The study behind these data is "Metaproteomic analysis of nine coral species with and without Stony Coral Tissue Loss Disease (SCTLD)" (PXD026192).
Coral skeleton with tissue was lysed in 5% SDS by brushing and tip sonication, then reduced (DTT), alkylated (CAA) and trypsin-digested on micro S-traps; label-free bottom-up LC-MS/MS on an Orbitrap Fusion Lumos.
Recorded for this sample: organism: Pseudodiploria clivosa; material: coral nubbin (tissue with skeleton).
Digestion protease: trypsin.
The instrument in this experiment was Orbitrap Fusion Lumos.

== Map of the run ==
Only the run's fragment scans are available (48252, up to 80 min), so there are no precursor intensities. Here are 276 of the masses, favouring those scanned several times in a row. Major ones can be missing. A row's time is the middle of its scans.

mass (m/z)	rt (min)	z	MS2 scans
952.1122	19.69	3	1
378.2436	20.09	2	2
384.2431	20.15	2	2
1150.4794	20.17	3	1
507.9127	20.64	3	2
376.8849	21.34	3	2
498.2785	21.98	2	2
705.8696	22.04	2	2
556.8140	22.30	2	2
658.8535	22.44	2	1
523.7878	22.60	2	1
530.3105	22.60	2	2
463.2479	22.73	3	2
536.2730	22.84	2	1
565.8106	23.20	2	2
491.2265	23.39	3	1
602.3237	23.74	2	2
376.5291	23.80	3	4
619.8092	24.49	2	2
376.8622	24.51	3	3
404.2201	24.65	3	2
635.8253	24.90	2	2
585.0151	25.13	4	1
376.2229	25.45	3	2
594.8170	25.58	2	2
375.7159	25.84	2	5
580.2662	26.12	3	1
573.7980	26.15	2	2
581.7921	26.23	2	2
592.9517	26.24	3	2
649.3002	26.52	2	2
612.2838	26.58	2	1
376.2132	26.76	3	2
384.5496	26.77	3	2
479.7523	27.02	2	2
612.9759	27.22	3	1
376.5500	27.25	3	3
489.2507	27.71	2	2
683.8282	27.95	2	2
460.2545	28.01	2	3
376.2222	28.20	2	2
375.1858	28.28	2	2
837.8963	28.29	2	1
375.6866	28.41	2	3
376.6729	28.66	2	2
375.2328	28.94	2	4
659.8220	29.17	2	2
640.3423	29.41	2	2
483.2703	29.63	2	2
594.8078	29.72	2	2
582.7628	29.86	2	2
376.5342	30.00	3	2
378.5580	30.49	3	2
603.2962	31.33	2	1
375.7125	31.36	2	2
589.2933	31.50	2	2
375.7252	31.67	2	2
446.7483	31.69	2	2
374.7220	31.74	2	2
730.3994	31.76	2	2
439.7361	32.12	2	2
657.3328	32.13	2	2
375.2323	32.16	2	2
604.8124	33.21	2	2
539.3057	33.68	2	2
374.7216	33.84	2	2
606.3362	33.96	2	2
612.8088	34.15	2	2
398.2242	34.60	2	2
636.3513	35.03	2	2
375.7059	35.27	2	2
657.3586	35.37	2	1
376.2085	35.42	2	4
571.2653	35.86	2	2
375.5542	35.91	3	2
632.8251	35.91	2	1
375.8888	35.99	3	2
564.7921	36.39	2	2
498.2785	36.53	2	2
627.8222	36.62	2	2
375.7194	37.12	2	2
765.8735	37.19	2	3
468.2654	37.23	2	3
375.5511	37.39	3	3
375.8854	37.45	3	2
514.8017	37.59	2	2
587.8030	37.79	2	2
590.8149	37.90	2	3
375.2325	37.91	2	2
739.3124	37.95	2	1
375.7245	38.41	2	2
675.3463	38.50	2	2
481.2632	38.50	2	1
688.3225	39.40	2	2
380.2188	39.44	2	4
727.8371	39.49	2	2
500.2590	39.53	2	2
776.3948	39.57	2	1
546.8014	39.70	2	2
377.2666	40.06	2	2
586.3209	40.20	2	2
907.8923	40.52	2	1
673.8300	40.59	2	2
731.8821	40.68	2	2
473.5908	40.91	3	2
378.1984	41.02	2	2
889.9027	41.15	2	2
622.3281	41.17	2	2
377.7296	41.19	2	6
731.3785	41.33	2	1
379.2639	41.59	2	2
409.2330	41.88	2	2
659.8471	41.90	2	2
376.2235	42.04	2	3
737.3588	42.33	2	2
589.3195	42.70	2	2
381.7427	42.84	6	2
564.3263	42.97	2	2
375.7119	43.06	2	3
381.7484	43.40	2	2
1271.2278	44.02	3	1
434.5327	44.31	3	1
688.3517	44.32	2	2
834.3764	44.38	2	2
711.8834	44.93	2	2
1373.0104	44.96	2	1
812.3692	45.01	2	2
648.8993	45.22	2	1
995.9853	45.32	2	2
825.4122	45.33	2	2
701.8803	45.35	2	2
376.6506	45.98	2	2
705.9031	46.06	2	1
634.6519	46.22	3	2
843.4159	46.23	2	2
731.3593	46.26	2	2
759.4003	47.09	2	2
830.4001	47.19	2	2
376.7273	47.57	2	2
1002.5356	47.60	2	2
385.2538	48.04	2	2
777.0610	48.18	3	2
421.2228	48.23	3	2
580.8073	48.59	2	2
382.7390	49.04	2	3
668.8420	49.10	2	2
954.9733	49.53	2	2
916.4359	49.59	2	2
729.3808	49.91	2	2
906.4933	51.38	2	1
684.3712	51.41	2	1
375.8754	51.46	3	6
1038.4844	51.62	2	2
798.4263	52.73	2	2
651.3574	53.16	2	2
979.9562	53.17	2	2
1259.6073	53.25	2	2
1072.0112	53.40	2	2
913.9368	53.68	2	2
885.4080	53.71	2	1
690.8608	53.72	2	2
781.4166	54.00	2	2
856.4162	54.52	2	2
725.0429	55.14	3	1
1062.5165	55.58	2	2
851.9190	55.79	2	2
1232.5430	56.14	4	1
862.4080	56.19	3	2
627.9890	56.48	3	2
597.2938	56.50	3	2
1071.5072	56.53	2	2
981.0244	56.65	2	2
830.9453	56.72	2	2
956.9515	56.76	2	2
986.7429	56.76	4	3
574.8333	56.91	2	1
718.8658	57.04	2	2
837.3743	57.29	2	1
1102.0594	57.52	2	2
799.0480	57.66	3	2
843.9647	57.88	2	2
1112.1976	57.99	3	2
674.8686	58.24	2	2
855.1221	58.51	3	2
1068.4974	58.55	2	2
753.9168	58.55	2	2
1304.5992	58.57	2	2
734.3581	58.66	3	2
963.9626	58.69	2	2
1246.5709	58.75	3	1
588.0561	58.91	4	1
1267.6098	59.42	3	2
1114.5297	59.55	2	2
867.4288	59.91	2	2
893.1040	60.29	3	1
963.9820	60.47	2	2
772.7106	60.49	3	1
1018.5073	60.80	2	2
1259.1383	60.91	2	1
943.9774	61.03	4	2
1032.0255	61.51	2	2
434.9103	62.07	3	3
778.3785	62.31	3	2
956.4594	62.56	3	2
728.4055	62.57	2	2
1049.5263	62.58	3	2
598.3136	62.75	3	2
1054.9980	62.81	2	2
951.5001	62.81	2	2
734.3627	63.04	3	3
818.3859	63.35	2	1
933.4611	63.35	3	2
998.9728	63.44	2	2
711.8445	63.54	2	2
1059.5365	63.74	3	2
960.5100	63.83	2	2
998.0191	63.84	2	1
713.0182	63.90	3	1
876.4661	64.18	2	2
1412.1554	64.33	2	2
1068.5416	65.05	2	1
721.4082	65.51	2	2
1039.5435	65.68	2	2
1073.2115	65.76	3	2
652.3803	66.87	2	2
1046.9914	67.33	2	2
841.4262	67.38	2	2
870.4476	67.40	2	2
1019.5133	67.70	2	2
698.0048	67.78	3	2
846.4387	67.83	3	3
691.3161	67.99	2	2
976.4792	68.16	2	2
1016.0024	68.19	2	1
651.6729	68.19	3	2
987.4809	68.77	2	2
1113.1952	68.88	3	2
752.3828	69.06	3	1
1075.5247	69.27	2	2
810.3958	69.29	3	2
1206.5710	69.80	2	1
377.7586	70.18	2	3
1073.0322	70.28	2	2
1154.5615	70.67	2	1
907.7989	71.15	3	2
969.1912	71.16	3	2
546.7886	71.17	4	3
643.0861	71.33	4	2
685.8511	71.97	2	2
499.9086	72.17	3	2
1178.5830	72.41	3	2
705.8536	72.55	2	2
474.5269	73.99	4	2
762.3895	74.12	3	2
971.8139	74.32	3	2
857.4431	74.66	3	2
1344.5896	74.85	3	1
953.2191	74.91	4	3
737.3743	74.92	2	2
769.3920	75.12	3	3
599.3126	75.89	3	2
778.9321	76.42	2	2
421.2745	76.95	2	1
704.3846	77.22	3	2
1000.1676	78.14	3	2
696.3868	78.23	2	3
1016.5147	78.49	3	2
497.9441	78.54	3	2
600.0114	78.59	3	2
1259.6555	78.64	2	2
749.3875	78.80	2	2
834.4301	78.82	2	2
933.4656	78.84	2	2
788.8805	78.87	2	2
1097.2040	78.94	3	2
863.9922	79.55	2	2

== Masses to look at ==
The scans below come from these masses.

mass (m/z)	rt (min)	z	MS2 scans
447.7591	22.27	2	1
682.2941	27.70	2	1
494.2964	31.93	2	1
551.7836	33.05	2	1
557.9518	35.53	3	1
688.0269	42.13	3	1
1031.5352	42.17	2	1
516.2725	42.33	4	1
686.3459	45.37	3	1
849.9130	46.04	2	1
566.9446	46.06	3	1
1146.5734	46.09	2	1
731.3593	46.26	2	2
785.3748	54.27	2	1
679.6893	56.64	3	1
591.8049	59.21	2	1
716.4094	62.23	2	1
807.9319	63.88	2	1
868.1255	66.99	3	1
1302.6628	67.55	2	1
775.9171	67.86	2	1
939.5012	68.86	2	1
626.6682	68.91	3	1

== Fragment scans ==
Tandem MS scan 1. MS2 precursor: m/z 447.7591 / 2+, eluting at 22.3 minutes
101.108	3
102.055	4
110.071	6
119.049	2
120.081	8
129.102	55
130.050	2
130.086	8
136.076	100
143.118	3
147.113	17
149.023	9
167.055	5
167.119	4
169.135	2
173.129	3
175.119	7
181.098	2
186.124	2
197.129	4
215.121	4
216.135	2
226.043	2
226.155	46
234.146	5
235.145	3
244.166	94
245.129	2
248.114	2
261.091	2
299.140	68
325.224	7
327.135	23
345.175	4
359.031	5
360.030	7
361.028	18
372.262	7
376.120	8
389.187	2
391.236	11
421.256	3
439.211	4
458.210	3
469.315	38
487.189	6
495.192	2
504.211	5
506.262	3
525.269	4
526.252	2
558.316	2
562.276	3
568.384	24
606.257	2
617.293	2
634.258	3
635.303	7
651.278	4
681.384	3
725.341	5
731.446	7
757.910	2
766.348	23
Interpretation: YYVPKPK [confident]
Matched peaks:
147.113 y1
244.166 y2
372.262 y3
469.315 y4
568.384 y5
731.446 y6
327.135 b2
129.102 y1-H2O
130.086 y1-NH3
226.155 y2-H2O
299.140 a2
169.135 int. VP-CO
197.129 int. VP
325.224 int. VPK
101.108 immonium K
136.076 immonium Y

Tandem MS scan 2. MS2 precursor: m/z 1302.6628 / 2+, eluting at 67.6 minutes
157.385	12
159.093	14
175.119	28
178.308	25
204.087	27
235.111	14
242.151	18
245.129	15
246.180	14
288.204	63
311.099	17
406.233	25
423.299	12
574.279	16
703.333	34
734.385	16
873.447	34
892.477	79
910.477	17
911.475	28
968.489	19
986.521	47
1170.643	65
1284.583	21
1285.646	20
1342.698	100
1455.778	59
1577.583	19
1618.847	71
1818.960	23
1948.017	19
Interpretation: GLAADQTESLYIGDAILAVNGEDLR [confident]
Matched peaks:
175.119 y1
288.204 y2
703.333 y6
873.447 y8
986.521 y9
1170.643 y11
1342.698 y13
1455.778 y14
1618.847 y15
1818.960 y17
1948.017 y18
242.151 b3

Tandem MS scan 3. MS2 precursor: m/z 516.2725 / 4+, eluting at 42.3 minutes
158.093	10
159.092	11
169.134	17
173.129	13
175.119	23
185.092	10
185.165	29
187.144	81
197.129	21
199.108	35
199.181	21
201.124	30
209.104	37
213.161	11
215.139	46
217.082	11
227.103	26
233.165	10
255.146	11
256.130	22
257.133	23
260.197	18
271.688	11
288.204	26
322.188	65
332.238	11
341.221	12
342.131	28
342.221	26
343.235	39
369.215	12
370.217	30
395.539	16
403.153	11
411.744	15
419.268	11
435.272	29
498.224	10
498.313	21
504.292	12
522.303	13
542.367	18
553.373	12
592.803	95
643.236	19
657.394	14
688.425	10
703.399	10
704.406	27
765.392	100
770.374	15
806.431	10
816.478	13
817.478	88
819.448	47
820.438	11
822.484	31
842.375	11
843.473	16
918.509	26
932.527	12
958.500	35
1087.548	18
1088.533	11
Interpretation: AHLLSQEIPDDWDAKPVK [confident]
Matched peaks:
343.235 y3
542.367 y5
271.688 y5^2
657.394 y6
843.473 y7
958.500 y8
209.104 b2
322.188 b3
435.272 b4
522.303 b5
504.292 b5-H2O
1087.548 b10-NH3
159.092 immonium W

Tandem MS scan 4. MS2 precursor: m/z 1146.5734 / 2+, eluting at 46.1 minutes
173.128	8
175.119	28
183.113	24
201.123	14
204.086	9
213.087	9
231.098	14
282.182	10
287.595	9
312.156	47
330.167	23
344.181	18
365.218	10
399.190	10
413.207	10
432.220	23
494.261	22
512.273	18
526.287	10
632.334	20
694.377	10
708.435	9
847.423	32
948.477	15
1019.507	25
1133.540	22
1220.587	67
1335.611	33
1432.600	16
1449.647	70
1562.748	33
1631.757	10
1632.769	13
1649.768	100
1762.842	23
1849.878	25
Interpretation: VTELSLSLNDSNATSQSLQER [confident]
Matched peaks:
175.119 y1
432.220 y3
632.334 y5
847.423 y7
948.477 y8
1019.507 y9
1133.540 y10
1220.587 y11
1335.611 y12
1449.647 y13
1562.748 y14
1649.768 y15
1762.842 y16
1849.878 y17
201.123 b2
330.167 b3
1631.757 y15-H2O
1632.769 y15-NH3
183.113 b2-H2O
312.156 b3-H2O
512.273 b5-H2O
173.128 a2
213.087 int. TE-H2O
231.098 int. TE
344.181 int. TEL

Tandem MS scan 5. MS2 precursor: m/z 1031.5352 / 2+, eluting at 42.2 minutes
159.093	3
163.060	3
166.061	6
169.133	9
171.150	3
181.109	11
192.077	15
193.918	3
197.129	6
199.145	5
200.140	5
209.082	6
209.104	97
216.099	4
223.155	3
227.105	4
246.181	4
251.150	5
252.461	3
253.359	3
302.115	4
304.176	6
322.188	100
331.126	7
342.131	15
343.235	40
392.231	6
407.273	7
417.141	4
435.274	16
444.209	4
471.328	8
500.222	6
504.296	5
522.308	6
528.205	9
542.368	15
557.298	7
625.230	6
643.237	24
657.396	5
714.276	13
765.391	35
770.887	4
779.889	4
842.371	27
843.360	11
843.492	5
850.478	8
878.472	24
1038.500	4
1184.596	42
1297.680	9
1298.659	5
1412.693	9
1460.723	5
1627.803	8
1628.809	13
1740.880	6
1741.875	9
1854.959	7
Same neutral mass as scan 3, in a different charge state and at about the same time. The peaks in common include that scan's b2, b3, b4, b5, y3, y5 and y6.
Interpretation: AHLLSQEIPDDWDAKPVK [confident]
Matched peaks:
246.181 y2
343.235 y3
471.328 y4
542.368 y5
657.396 y6
1412.693 y12
770.887 y13^2
1627.803 y14
1740.880 y15
209.104 b2
322.188 b3
435.274 b4
522.308 b5
304.176 b3-H2O
504.296 b5-H2O
181.109 a2
169.133 int. PV-CO
197.129 int. PV
200.140 int. AK
216.099 int. SQ
223.155 int. HL-CO
251.150 int. HL
302.115 int. DW
417.141 int. DDW
159.093 immonium W
1628.809 y14 M+1
1741.875 y15 M+1

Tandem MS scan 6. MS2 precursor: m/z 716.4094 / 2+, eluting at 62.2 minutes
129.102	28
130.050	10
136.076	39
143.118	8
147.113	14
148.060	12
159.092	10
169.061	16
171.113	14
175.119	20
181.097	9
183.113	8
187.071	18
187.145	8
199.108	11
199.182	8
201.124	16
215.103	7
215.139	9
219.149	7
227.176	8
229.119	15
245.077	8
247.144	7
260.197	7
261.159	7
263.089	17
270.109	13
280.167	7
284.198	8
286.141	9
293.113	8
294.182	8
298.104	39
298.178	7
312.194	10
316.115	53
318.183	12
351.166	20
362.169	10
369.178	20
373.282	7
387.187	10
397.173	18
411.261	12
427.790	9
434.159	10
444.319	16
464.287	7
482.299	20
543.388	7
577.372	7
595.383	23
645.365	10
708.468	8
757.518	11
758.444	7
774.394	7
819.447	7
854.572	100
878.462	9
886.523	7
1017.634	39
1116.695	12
Interpretation: unknown

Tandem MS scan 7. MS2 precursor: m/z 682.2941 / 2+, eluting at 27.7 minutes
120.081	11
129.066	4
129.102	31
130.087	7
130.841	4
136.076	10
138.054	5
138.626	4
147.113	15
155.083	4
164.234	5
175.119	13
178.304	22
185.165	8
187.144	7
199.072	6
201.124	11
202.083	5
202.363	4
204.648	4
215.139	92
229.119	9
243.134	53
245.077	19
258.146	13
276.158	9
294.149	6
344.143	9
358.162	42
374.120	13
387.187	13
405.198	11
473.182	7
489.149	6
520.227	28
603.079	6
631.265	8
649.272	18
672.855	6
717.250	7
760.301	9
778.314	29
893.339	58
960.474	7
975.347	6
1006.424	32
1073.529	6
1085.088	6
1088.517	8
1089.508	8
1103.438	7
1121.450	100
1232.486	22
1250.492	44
Interpretation: IEDIDEN(+0.98)EEEK [probable]
Matched peaks:
147.113 y1
276.158 y2
405.198 y3
649.272 y5
778.314 y6
893.339 y7
1006.424 y8
1121.450 y9
1250.492 y10
243.134 b2
358.162 b3
129.102 y1-H2O
130.087 y1-NH3
258.146 y2-H2O
387.187 y3-H2O
631.265 y5-H2O
760.301 y6-H2O
1103.438 y9-H2O
1232.486 y10-H2O
215.139 a2
201.124 int. DI-CO
229.119 int. DI
245.077 int. ED
374.120 int. EN(+0.98)E
489.149 int. DEN(+0.98)E

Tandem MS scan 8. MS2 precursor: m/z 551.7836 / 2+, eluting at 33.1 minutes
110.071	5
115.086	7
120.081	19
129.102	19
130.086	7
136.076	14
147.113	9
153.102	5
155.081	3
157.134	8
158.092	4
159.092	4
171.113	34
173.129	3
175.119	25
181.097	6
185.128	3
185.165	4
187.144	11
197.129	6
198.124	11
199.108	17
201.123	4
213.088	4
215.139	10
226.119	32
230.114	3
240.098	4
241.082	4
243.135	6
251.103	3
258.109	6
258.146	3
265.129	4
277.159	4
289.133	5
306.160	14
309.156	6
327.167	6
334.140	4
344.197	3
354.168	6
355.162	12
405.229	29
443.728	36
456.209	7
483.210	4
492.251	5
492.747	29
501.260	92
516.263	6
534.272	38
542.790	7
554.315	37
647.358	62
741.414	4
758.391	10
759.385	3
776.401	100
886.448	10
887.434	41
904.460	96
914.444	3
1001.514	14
Interpretation: TPQELMVER [confident]
Matched peaks:
175.119 y1
534.272 y4
647.358 y5
776.401 y6
904.460 y7
1001.514 y8
501.260 y8^2
199.108 b2
327.167 b3
456.209 b4
158.092 y1-NH3
516.263 y4-H2O
758.391 y6-H2O
886.448 y7-H2O
887.434 y7-NH3
443.728 y7-H2O^2
492.251 y8-H2O^2
492.747 y8-NH3^2
181.097 b2-H2O
309.156 b3-H2O
171.113 a2
198.124 int. PQ-CO
215.139 int. EL-CO
226.119 int. PQ
230.114 int. QE-CO
240.098 int. QE-H2O
243.135 int. EL
258.109 int. QE
355.162 int. PQE

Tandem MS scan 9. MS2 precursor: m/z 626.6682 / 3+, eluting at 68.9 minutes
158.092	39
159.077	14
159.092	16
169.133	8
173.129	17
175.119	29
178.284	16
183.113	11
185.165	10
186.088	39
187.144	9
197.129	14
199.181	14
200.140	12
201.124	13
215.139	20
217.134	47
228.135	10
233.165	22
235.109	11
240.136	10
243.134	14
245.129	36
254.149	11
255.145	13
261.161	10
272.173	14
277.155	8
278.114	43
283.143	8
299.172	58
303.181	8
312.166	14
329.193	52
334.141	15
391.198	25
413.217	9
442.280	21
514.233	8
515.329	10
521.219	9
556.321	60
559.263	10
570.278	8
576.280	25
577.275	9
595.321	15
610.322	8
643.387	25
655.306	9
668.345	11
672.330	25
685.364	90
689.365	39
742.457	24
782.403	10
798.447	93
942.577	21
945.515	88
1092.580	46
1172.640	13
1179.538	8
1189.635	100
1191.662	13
Interpretation: NALYNIPFFLENLGPR [confident]
Matched peaks:
175.119 y1
272.173 y2
329.193 y3
442.280 y4
556.321 y5
685.364 y6
798.447 y7
945.515 y8
1092.580 y9
1189.635 y10
595.321 y10^2
186.088 b2
299.172 b3
576.280 b5
689.365 b6
255.145 y2-NH3
312.166 y3-NH3
668.345 y6-NH3
672.330 b6-NH3
158.092 a2
200.140 int. NI-CO
215.139 int. LE-CO
217.134 int. PF-CO
228.135 int. NI
233.165 int. FL-CO
243.134 int. LE
245.129 int. PF
261.161 int. FL
277.155 int. LY
278.114 int. YN
391.198 int. LYN

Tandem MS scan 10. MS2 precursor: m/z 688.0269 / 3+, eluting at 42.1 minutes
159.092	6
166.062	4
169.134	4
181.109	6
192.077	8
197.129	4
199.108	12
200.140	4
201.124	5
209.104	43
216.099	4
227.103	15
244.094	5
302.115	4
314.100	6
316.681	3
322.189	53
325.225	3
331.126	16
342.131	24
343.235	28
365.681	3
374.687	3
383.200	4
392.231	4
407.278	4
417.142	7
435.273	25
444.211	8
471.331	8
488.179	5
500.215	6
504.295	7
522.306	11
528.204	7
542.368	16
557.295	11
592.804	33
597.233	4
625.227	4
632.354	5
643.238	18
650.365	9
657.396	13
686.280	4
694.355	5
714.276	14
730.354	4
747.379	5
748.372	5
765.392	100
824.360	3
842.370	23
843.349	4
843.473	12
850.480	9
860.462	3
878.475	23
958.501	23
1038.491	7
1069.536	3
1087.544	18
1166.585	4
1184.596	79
Same neutral mass as scan 3, at another charge and at about the same time. The peaks in common include that scan's b3, b4, b5, y3, y5, y6, y7 and y8.
Interpretation: AHLLSQEIPDDWDAKPVK [confident]
Matched peaks:
343.235 y3
471.331 y4
542.368 y5
657.396 y6
843.473 y7
958.501 y8
209.104 b2
322.189 b3
435.273 b4
522.306 b5
650.365 b6
325.225 y3-H2O
504.295 b5-H2O
632.354 b6-H2O
316.681 b6-H2O^2
1087.544 b10-NH3
181.109 a2
407.278 a4
417.142 int. DDW
488.179 int. DWDA
159.092 immonium W

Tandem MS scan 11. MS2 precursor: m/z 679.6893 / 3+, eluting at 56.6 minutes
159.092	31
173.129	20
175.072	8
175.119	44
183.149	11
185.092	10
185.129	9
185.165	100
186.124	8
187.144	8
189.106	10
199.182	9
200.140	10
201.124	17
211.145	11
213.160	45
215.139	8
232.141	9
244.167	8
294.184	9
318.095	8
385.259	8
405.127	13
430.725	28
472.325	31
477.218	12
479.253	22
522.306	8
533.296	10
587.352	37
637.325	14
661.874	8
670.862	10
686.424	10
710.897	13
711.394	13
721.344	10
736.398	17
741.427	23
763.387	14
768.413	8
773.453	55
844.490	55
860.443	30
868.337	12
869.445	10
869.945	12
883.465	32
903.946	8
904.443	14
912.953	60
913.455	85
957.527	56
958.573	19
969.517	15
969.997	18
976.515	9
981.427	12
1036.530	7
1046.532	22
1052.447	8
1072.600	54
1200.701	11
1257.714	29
Interpretation: VLSSDDYGKDLASVN(+0.98)ALLR [confident]
Matched peaks:
175.119 y1
472.325 y4
587.352 y5
686.424 y6
773.453 y7
844.490 y8
1072.600 y10
1200.701 y11
1257.714 y12
710.897 y13^2
768.413 y14^2
869.445 y16^2
912.953 y17^2
213.160 b2
903.946 y17-H2O^2
904.443 y17-NH3^2
185.165 a2
173.129 int. LS-CO
175.072 int. SS
185.129 int. LA
186.124 int. GK
201.124 int. LS
318.095 int. SDD
405.127 int. SSDD
711.394 y13^2 M+1
869.945 y16^2 M+1
913.455 y17^2 M+1

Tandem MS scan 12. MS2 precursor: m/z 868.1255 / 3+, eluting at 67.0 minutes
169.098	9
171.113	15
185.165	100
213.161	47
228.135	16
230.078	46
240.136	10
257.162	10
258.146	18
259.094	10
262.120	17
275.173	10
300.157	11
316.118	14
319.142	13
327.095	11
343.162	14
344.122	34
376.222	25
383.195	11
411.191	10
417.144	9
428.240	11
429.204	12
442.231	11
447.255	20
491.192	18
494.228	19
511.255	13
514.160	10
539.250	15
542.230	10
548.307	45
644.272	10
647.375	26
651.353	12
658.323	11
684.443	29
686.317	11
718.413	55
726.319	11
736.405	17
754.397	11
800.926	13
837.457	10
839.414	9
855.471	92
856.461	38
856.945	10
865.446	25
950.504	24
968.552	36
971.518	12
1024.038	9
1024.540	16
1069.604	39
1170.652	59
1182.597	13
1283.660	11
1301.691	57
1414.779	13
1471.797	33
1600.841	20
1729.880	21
Interpretation: none found

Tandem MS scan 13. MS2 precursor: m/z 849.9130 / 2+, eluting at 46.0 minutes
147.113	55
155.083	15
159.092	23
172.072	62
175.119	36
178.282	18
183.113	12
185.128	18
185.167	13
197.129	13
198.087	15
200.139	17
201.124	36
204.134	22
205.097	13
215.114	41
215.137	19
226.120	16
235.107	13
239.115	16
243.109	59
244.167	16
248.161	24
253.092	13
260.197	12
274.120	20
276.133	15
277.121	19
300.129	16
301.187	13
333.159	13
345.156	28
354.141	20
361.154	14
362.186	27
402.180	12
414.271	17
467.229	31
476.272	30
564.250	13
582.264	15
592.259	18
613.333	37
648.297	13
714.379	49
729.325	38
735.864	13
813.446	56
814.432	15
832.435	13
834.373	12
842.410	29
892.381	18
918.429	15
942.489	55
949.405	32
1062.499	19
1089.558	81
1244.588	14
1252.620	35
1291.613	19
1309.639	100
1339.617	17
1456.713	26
Interpretation: none found

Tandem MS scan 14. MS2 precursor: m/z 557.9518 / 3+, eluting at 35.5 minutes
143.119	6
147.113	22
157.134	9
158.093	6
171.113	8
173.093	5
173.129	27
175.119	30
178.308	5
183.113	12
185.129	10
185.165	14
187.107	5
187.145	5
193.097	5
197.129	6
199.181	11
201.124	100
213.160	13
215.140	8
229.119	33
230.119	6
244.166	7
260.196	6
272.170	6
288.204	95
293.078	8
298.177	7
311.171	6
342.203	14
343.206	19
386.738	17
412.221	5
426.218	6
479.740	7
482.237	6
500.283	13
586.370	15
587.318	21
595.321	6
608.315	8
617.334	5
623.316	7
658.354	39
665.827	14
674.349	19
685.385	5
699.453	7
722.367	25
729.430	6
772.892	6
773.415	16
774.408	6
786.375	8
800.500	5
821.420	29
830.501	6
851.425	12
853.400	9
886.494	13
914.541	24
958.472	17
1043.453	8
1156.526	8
Interpretation: DLLDKEHYASPDIR [confident]
Matched peaks:
175.119 y1
288.204 y2
500.283 y4
587.318 y5
658.354 y6
821.420 y7
958.472 y8
479.740 y8^2
608.315 y10^2
665.827 y11^2
722.367 y12^2
229.119 b2
342.203 b3
851.425 b7
426.218 b7^2
158.093 y1-NH3
201.124 a2

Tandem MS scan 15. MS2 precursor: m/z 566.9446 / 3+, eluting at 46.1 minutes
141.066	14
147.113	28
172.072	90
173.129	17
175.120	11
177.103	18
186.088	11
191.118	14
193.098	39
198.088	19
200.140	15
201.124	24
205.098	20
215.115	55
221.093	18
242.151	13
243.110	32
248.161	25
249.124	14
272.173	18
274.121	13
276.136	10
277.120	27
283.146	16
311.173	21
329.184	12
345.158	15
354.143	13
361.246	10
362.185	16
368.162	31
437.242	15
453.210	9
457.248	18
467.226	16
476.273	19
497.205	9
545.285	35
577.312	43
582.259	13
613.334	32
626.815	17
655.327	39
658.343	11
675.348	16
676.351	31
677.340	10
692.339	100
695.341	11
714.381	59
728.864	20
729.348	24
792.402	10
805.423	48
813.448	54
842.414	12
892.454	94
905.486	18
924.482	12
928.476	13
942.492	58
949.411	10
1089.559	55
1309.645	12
Interpretation: none found

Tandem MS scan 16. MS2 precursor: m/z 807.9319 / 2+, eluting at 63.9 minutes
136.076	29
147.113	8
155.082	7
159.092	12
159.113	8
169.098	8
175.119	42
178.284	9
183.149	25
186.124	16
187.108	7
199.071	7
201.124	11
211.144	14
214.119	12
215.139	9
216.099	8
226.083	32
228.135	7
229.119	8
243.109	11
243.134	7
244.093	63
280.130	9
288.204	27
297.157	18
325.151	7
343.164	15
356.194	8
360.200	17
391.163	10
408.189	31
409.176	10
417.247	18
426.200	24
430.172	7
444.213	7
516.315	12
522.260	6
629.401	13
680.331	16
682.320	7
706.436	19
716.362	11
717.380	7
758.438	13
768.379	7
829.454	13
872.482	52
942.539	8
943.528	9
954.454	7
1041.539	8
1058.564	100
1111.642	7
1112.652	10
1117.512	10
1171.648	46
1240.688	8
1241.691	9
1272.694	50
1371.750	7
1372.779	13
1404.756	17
Interpretation: ENVTLWNELVELR [confident]
Matched peaks:
175.119 y1
288.204 y2
417.247 y3
516.315 y4
629.401 y5
758.438 y6
872.482 y7
1058.564 y8
1171.648 y9
1272.694 y10
1371.750 y11
244.093 b2
343.164 b3
444.213 b4
1041.539 y8-NH3
226.083 b2-H2O
325.151 b3-H2O
426.200 b4-H2O
216.099 a2
186.124 int. NV-CO
201.124 int. VT
214.119 int. NV
215.139 int. TL
229.119 int. VE
243.134 int. EL
430.172 int. WNE
159.092 immonium W

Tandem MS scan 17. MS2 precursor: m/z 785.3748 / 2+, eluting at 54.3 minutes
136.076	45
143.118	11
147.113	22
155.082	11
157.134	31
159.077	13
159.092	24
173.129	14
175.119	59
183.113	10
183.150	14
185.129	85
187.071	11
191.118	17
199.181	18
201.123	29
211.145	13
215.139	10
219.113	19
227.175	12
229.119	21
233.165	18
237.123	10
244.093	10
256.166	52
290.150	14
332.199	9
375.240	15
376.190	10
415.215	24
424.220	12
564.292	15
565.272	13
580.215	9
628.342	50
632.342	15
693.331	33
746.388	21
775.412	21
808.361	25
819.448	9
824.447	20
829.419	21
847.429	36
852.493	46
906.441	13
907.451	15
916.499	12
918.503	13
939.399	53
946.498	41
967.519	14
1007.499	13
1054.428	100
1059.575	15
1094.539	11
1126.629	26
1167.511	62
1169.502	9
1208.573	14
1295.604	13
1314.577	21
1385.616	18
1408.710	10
Interpretation: LAAFLDMDENQFR [confident]
Matched peaks:
175.119 y1
564.292 y4
693.331 y5
808.361 y6
939.399 y7
1054.428 y8
1167.511 y9
1314.577 y10
1385.616 y11
185.129 b2
256.166 b3
157.134 a2
290.150 int. AAF
332.199 int. AFL
376.190 int. FLD

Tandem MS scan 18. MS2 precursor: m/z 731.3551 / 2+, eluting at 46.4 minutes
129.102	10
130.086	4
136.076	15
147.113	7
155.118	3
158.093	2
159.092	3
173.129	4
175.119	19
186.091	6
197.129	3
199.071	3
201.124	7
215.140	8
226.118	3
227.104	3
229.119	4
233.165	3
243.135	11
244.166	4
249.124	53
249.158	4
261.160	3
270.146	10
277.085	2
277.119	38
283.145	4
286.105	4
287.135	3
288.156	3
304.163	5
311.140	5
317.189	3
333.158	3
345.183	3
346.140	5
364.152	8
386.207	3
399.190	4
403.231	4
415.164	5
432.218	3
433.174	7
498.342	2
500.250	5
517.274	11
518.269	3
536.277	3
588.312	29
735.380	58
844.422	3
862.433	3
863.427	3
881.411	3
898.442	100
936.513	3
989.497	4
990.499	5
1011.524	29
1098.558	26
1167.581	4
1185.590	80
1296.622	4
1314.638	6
Interpretation: unassigned

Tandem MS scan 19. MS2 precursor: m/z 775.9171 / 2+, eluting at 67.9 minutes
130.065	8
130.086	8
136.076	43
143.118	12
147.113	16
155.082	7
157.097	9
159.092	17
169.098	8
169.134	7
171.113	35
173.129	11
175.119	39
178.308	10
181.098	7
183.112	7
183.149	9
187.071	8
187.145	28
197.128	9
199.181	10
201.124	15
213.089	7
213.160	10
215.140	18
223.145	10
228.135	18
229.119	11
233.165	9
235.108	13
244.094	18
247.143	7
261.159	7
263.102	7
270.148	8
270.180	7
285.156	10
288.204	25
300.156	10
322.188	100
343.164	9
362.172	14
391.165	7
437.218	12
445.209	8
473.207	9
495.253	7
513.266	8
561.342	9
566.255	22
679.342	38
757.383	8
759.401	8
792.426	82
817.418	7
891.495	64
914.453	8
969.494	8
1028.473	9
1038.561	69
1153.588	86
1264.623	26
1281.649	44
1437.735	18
Interpretation: IGVQDFVLLEDFR [confident]
Matched peaks:
175.119 y1
322.188 y2
437.218 y3
566.255 y4
679.342 y5
792.426 y6
891.495 y7
1038.561 y8
1153.588 y9
1281.649 y10
1437.735 y12
171.113 b2
270.180 b3
513.266 b5
759.401 b7
1264.623 y10-NH3
495.253 b5-H2O
143.118 a2
157.097 int. GV
213.160 int. VL
228.135 int. VQ
235.108 int. DF-CO
244.094 int. QD
247.143 int. FV
263.102 int. DF
285.156 int. GVQ
343.164 int. VQD
362.172 int. DFV

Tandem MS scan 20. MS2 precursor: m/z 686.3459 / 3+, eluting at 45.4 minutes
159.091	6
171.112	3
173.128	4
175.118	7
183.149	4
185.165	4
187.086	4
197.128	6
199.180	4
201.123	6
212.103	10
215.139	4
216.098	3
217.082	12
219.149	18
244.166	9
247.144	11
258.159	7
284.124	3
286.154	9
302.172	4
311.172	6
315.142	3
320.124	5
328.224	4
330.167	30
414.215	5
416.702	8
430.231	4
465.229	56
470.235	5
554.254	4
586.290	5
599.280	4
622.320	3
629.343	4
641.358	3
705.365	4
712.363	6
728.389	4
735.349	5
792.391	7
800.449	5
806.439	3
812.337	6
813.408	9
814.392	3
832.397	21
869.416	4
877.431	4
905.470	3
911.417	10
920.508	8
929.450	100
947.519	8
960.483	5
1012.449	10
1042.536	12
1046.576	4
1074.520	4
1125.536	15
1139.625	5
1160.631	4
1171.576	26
Interpretation: none found

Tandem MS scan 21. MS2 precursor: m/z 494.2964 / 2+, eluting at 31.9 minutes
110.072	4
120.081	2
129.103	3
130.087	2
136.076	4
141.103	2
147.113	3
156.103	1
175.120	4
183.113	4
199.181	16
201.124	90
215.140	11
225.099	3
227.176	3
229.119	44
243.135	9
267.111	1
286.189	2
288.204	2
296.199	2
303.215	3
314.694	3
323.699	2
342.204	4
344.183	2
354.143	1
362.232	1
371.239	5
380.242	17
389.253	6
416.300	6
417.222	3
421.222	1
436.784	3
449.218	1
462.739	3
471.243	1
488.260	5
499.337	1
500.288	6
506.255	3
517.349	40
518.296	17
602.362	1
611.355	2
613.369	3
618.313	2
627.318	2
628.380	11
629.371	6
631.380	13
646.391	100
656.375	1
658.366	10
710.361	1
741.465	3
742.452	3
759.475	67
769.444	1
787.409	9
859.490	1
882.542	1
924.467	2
Interpretation: DLIETIRK [confident]
Matched peaks:
147.113 y1
303.215 y2
416.300 y3
517.349 y4
646.391 y5
323.699 y5^2
759.475 y6
380.242 y6^2
436.784 y7^2
229.119 b2
342.204 b3
471.243 b4
129.103 y1-H2O
130.087 y1-NH3
286.189 y2-NH3
499.337 y4-H2O
628.380 y5-H2O
629.371 y5-NH3
314.694 y5-H2O^2
741.465 y6-H2O
742.452 y6-NH3
371.239 y6-H2O^2
201.124 a2
199.181 int. LI-CO
215.140 int. TI
227.176 int. LI
243.135 int. IE
344.183 int. IET
500.288 int. ETIR

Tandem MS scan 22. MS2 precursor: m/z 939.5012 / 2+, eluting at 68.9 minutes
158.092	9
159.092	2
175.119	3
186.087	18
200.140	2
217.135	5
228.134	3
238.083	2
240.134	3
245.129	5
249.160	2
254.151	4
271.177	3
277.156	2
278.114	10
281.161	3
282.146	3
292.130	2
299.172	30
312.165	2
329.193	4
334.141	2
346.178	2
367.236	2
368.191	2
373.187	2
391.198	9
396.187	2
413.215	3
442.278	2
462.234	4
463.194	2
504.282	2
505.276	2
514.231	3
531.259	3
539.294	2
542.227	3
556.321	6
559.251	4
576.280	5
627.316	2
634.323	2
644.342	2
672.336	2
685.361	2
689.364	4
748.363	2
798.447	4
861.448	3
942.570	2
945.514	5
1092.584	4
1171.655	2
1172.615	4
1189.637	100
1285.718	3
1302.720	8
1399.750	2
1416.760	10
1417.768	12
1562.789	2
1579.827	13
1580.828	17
The same neutral mass as scan 9, at another charge and at about the same time. Shared peaks include scan 9's y3, y4, y5, y6, y7, y8, y9 and y10.
Interpretation: NALYNIPFFLENLGPR [confident]
Matched peaks:
175.119 y1
329.193 y3
442.278 y4
556.321 y5
685.361 y6
798.447 y7
945.514 y8
1092.584 y9
1189.637 y10
1302.720 y11
1416.760 y12
1579.827 y13
186.087 b2
299.172 b3
462.234 b4
576.280 b5
689.364 b6
312.165 y3-NH3
539.294 y5-NH3
1172.615 y10-NH3
1399.750 y12-NH3
1562.789 y13-NH3
281.161 b3-H2O
282.146 b3-NH3
559.251 b5-NH3
672.336 b6-NH3
158.092 a2
271.177 a3
200.140 int. NI-CO
217.135 int. PF-CO
228.134 int. NI
245.129 int. PF
249.160 int. LY-CO
277.156 int. LY
278.114 int. YN
391.198 int. LYN
504.282 int. LYNI
634.323 int. PFFLE
748.363 int. PFFLEN
1417.768 y12 M+1
1580.828 y13 M+1

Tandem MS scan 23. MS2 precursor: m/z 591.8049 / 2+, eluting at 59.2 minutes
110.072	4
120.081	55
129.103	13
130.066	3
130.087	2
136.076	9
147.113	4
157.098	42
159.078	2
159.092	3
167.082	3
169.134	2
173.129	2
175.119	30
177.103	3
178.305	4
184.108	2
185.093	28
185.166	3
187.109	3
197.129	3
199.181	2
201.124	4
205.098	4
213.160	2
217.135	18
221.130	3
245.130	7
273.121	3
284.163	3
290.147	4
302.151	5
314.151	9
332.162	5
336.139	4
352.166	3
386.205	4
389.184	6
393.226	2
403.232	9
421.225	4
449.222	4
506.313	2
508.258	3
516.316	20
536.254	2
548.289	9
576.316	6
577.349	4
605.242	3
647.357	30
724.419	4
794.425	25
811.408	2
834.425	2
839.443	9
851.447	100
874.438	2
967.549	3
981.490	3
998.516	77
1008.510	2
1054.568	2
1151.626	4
Interpretation: none found

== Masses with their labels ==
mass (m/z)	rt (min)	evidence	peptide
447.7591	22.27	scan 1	YYVPKPK
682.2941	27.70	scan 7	IEDIDEN(+0.98)EEEK
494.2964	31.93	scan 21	DLIETIRK
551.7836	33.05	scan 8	TPQELMVER
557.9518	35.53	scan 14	DLLDKEHYASPDIR
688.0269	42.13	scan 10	AHLLSQEIPDDWDAKPVK
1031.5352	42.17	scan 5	AHLLSQEIPDDWDAKPVK
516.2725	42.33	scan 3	AHLLSQEIPDDWDAKPVK
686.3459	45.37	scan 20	no label
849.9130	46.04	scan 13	no label
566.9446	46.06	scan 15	no label
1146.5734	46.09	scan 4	VTELSLSLNDSNATSQSLQER
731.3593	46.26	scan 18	no label
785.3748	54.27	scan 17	LAAFLDMDENQFR
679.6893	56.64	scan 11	VLSSDDYGKDLASVN(+0.98)ALLR
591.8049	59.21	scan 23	no label
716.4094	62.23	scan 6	no label
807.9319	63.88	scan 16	ENVTLWNELVELR
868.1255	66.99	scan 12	no label
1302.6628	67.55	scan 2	GLAADQTESLYIGDAILAVNGEDLR
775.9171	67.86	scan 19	IGVQDFVLLEDFR
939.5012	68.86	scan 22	NALYNIPFFLENLGPR
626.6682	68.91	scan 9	NALYNIPFFLENLGPR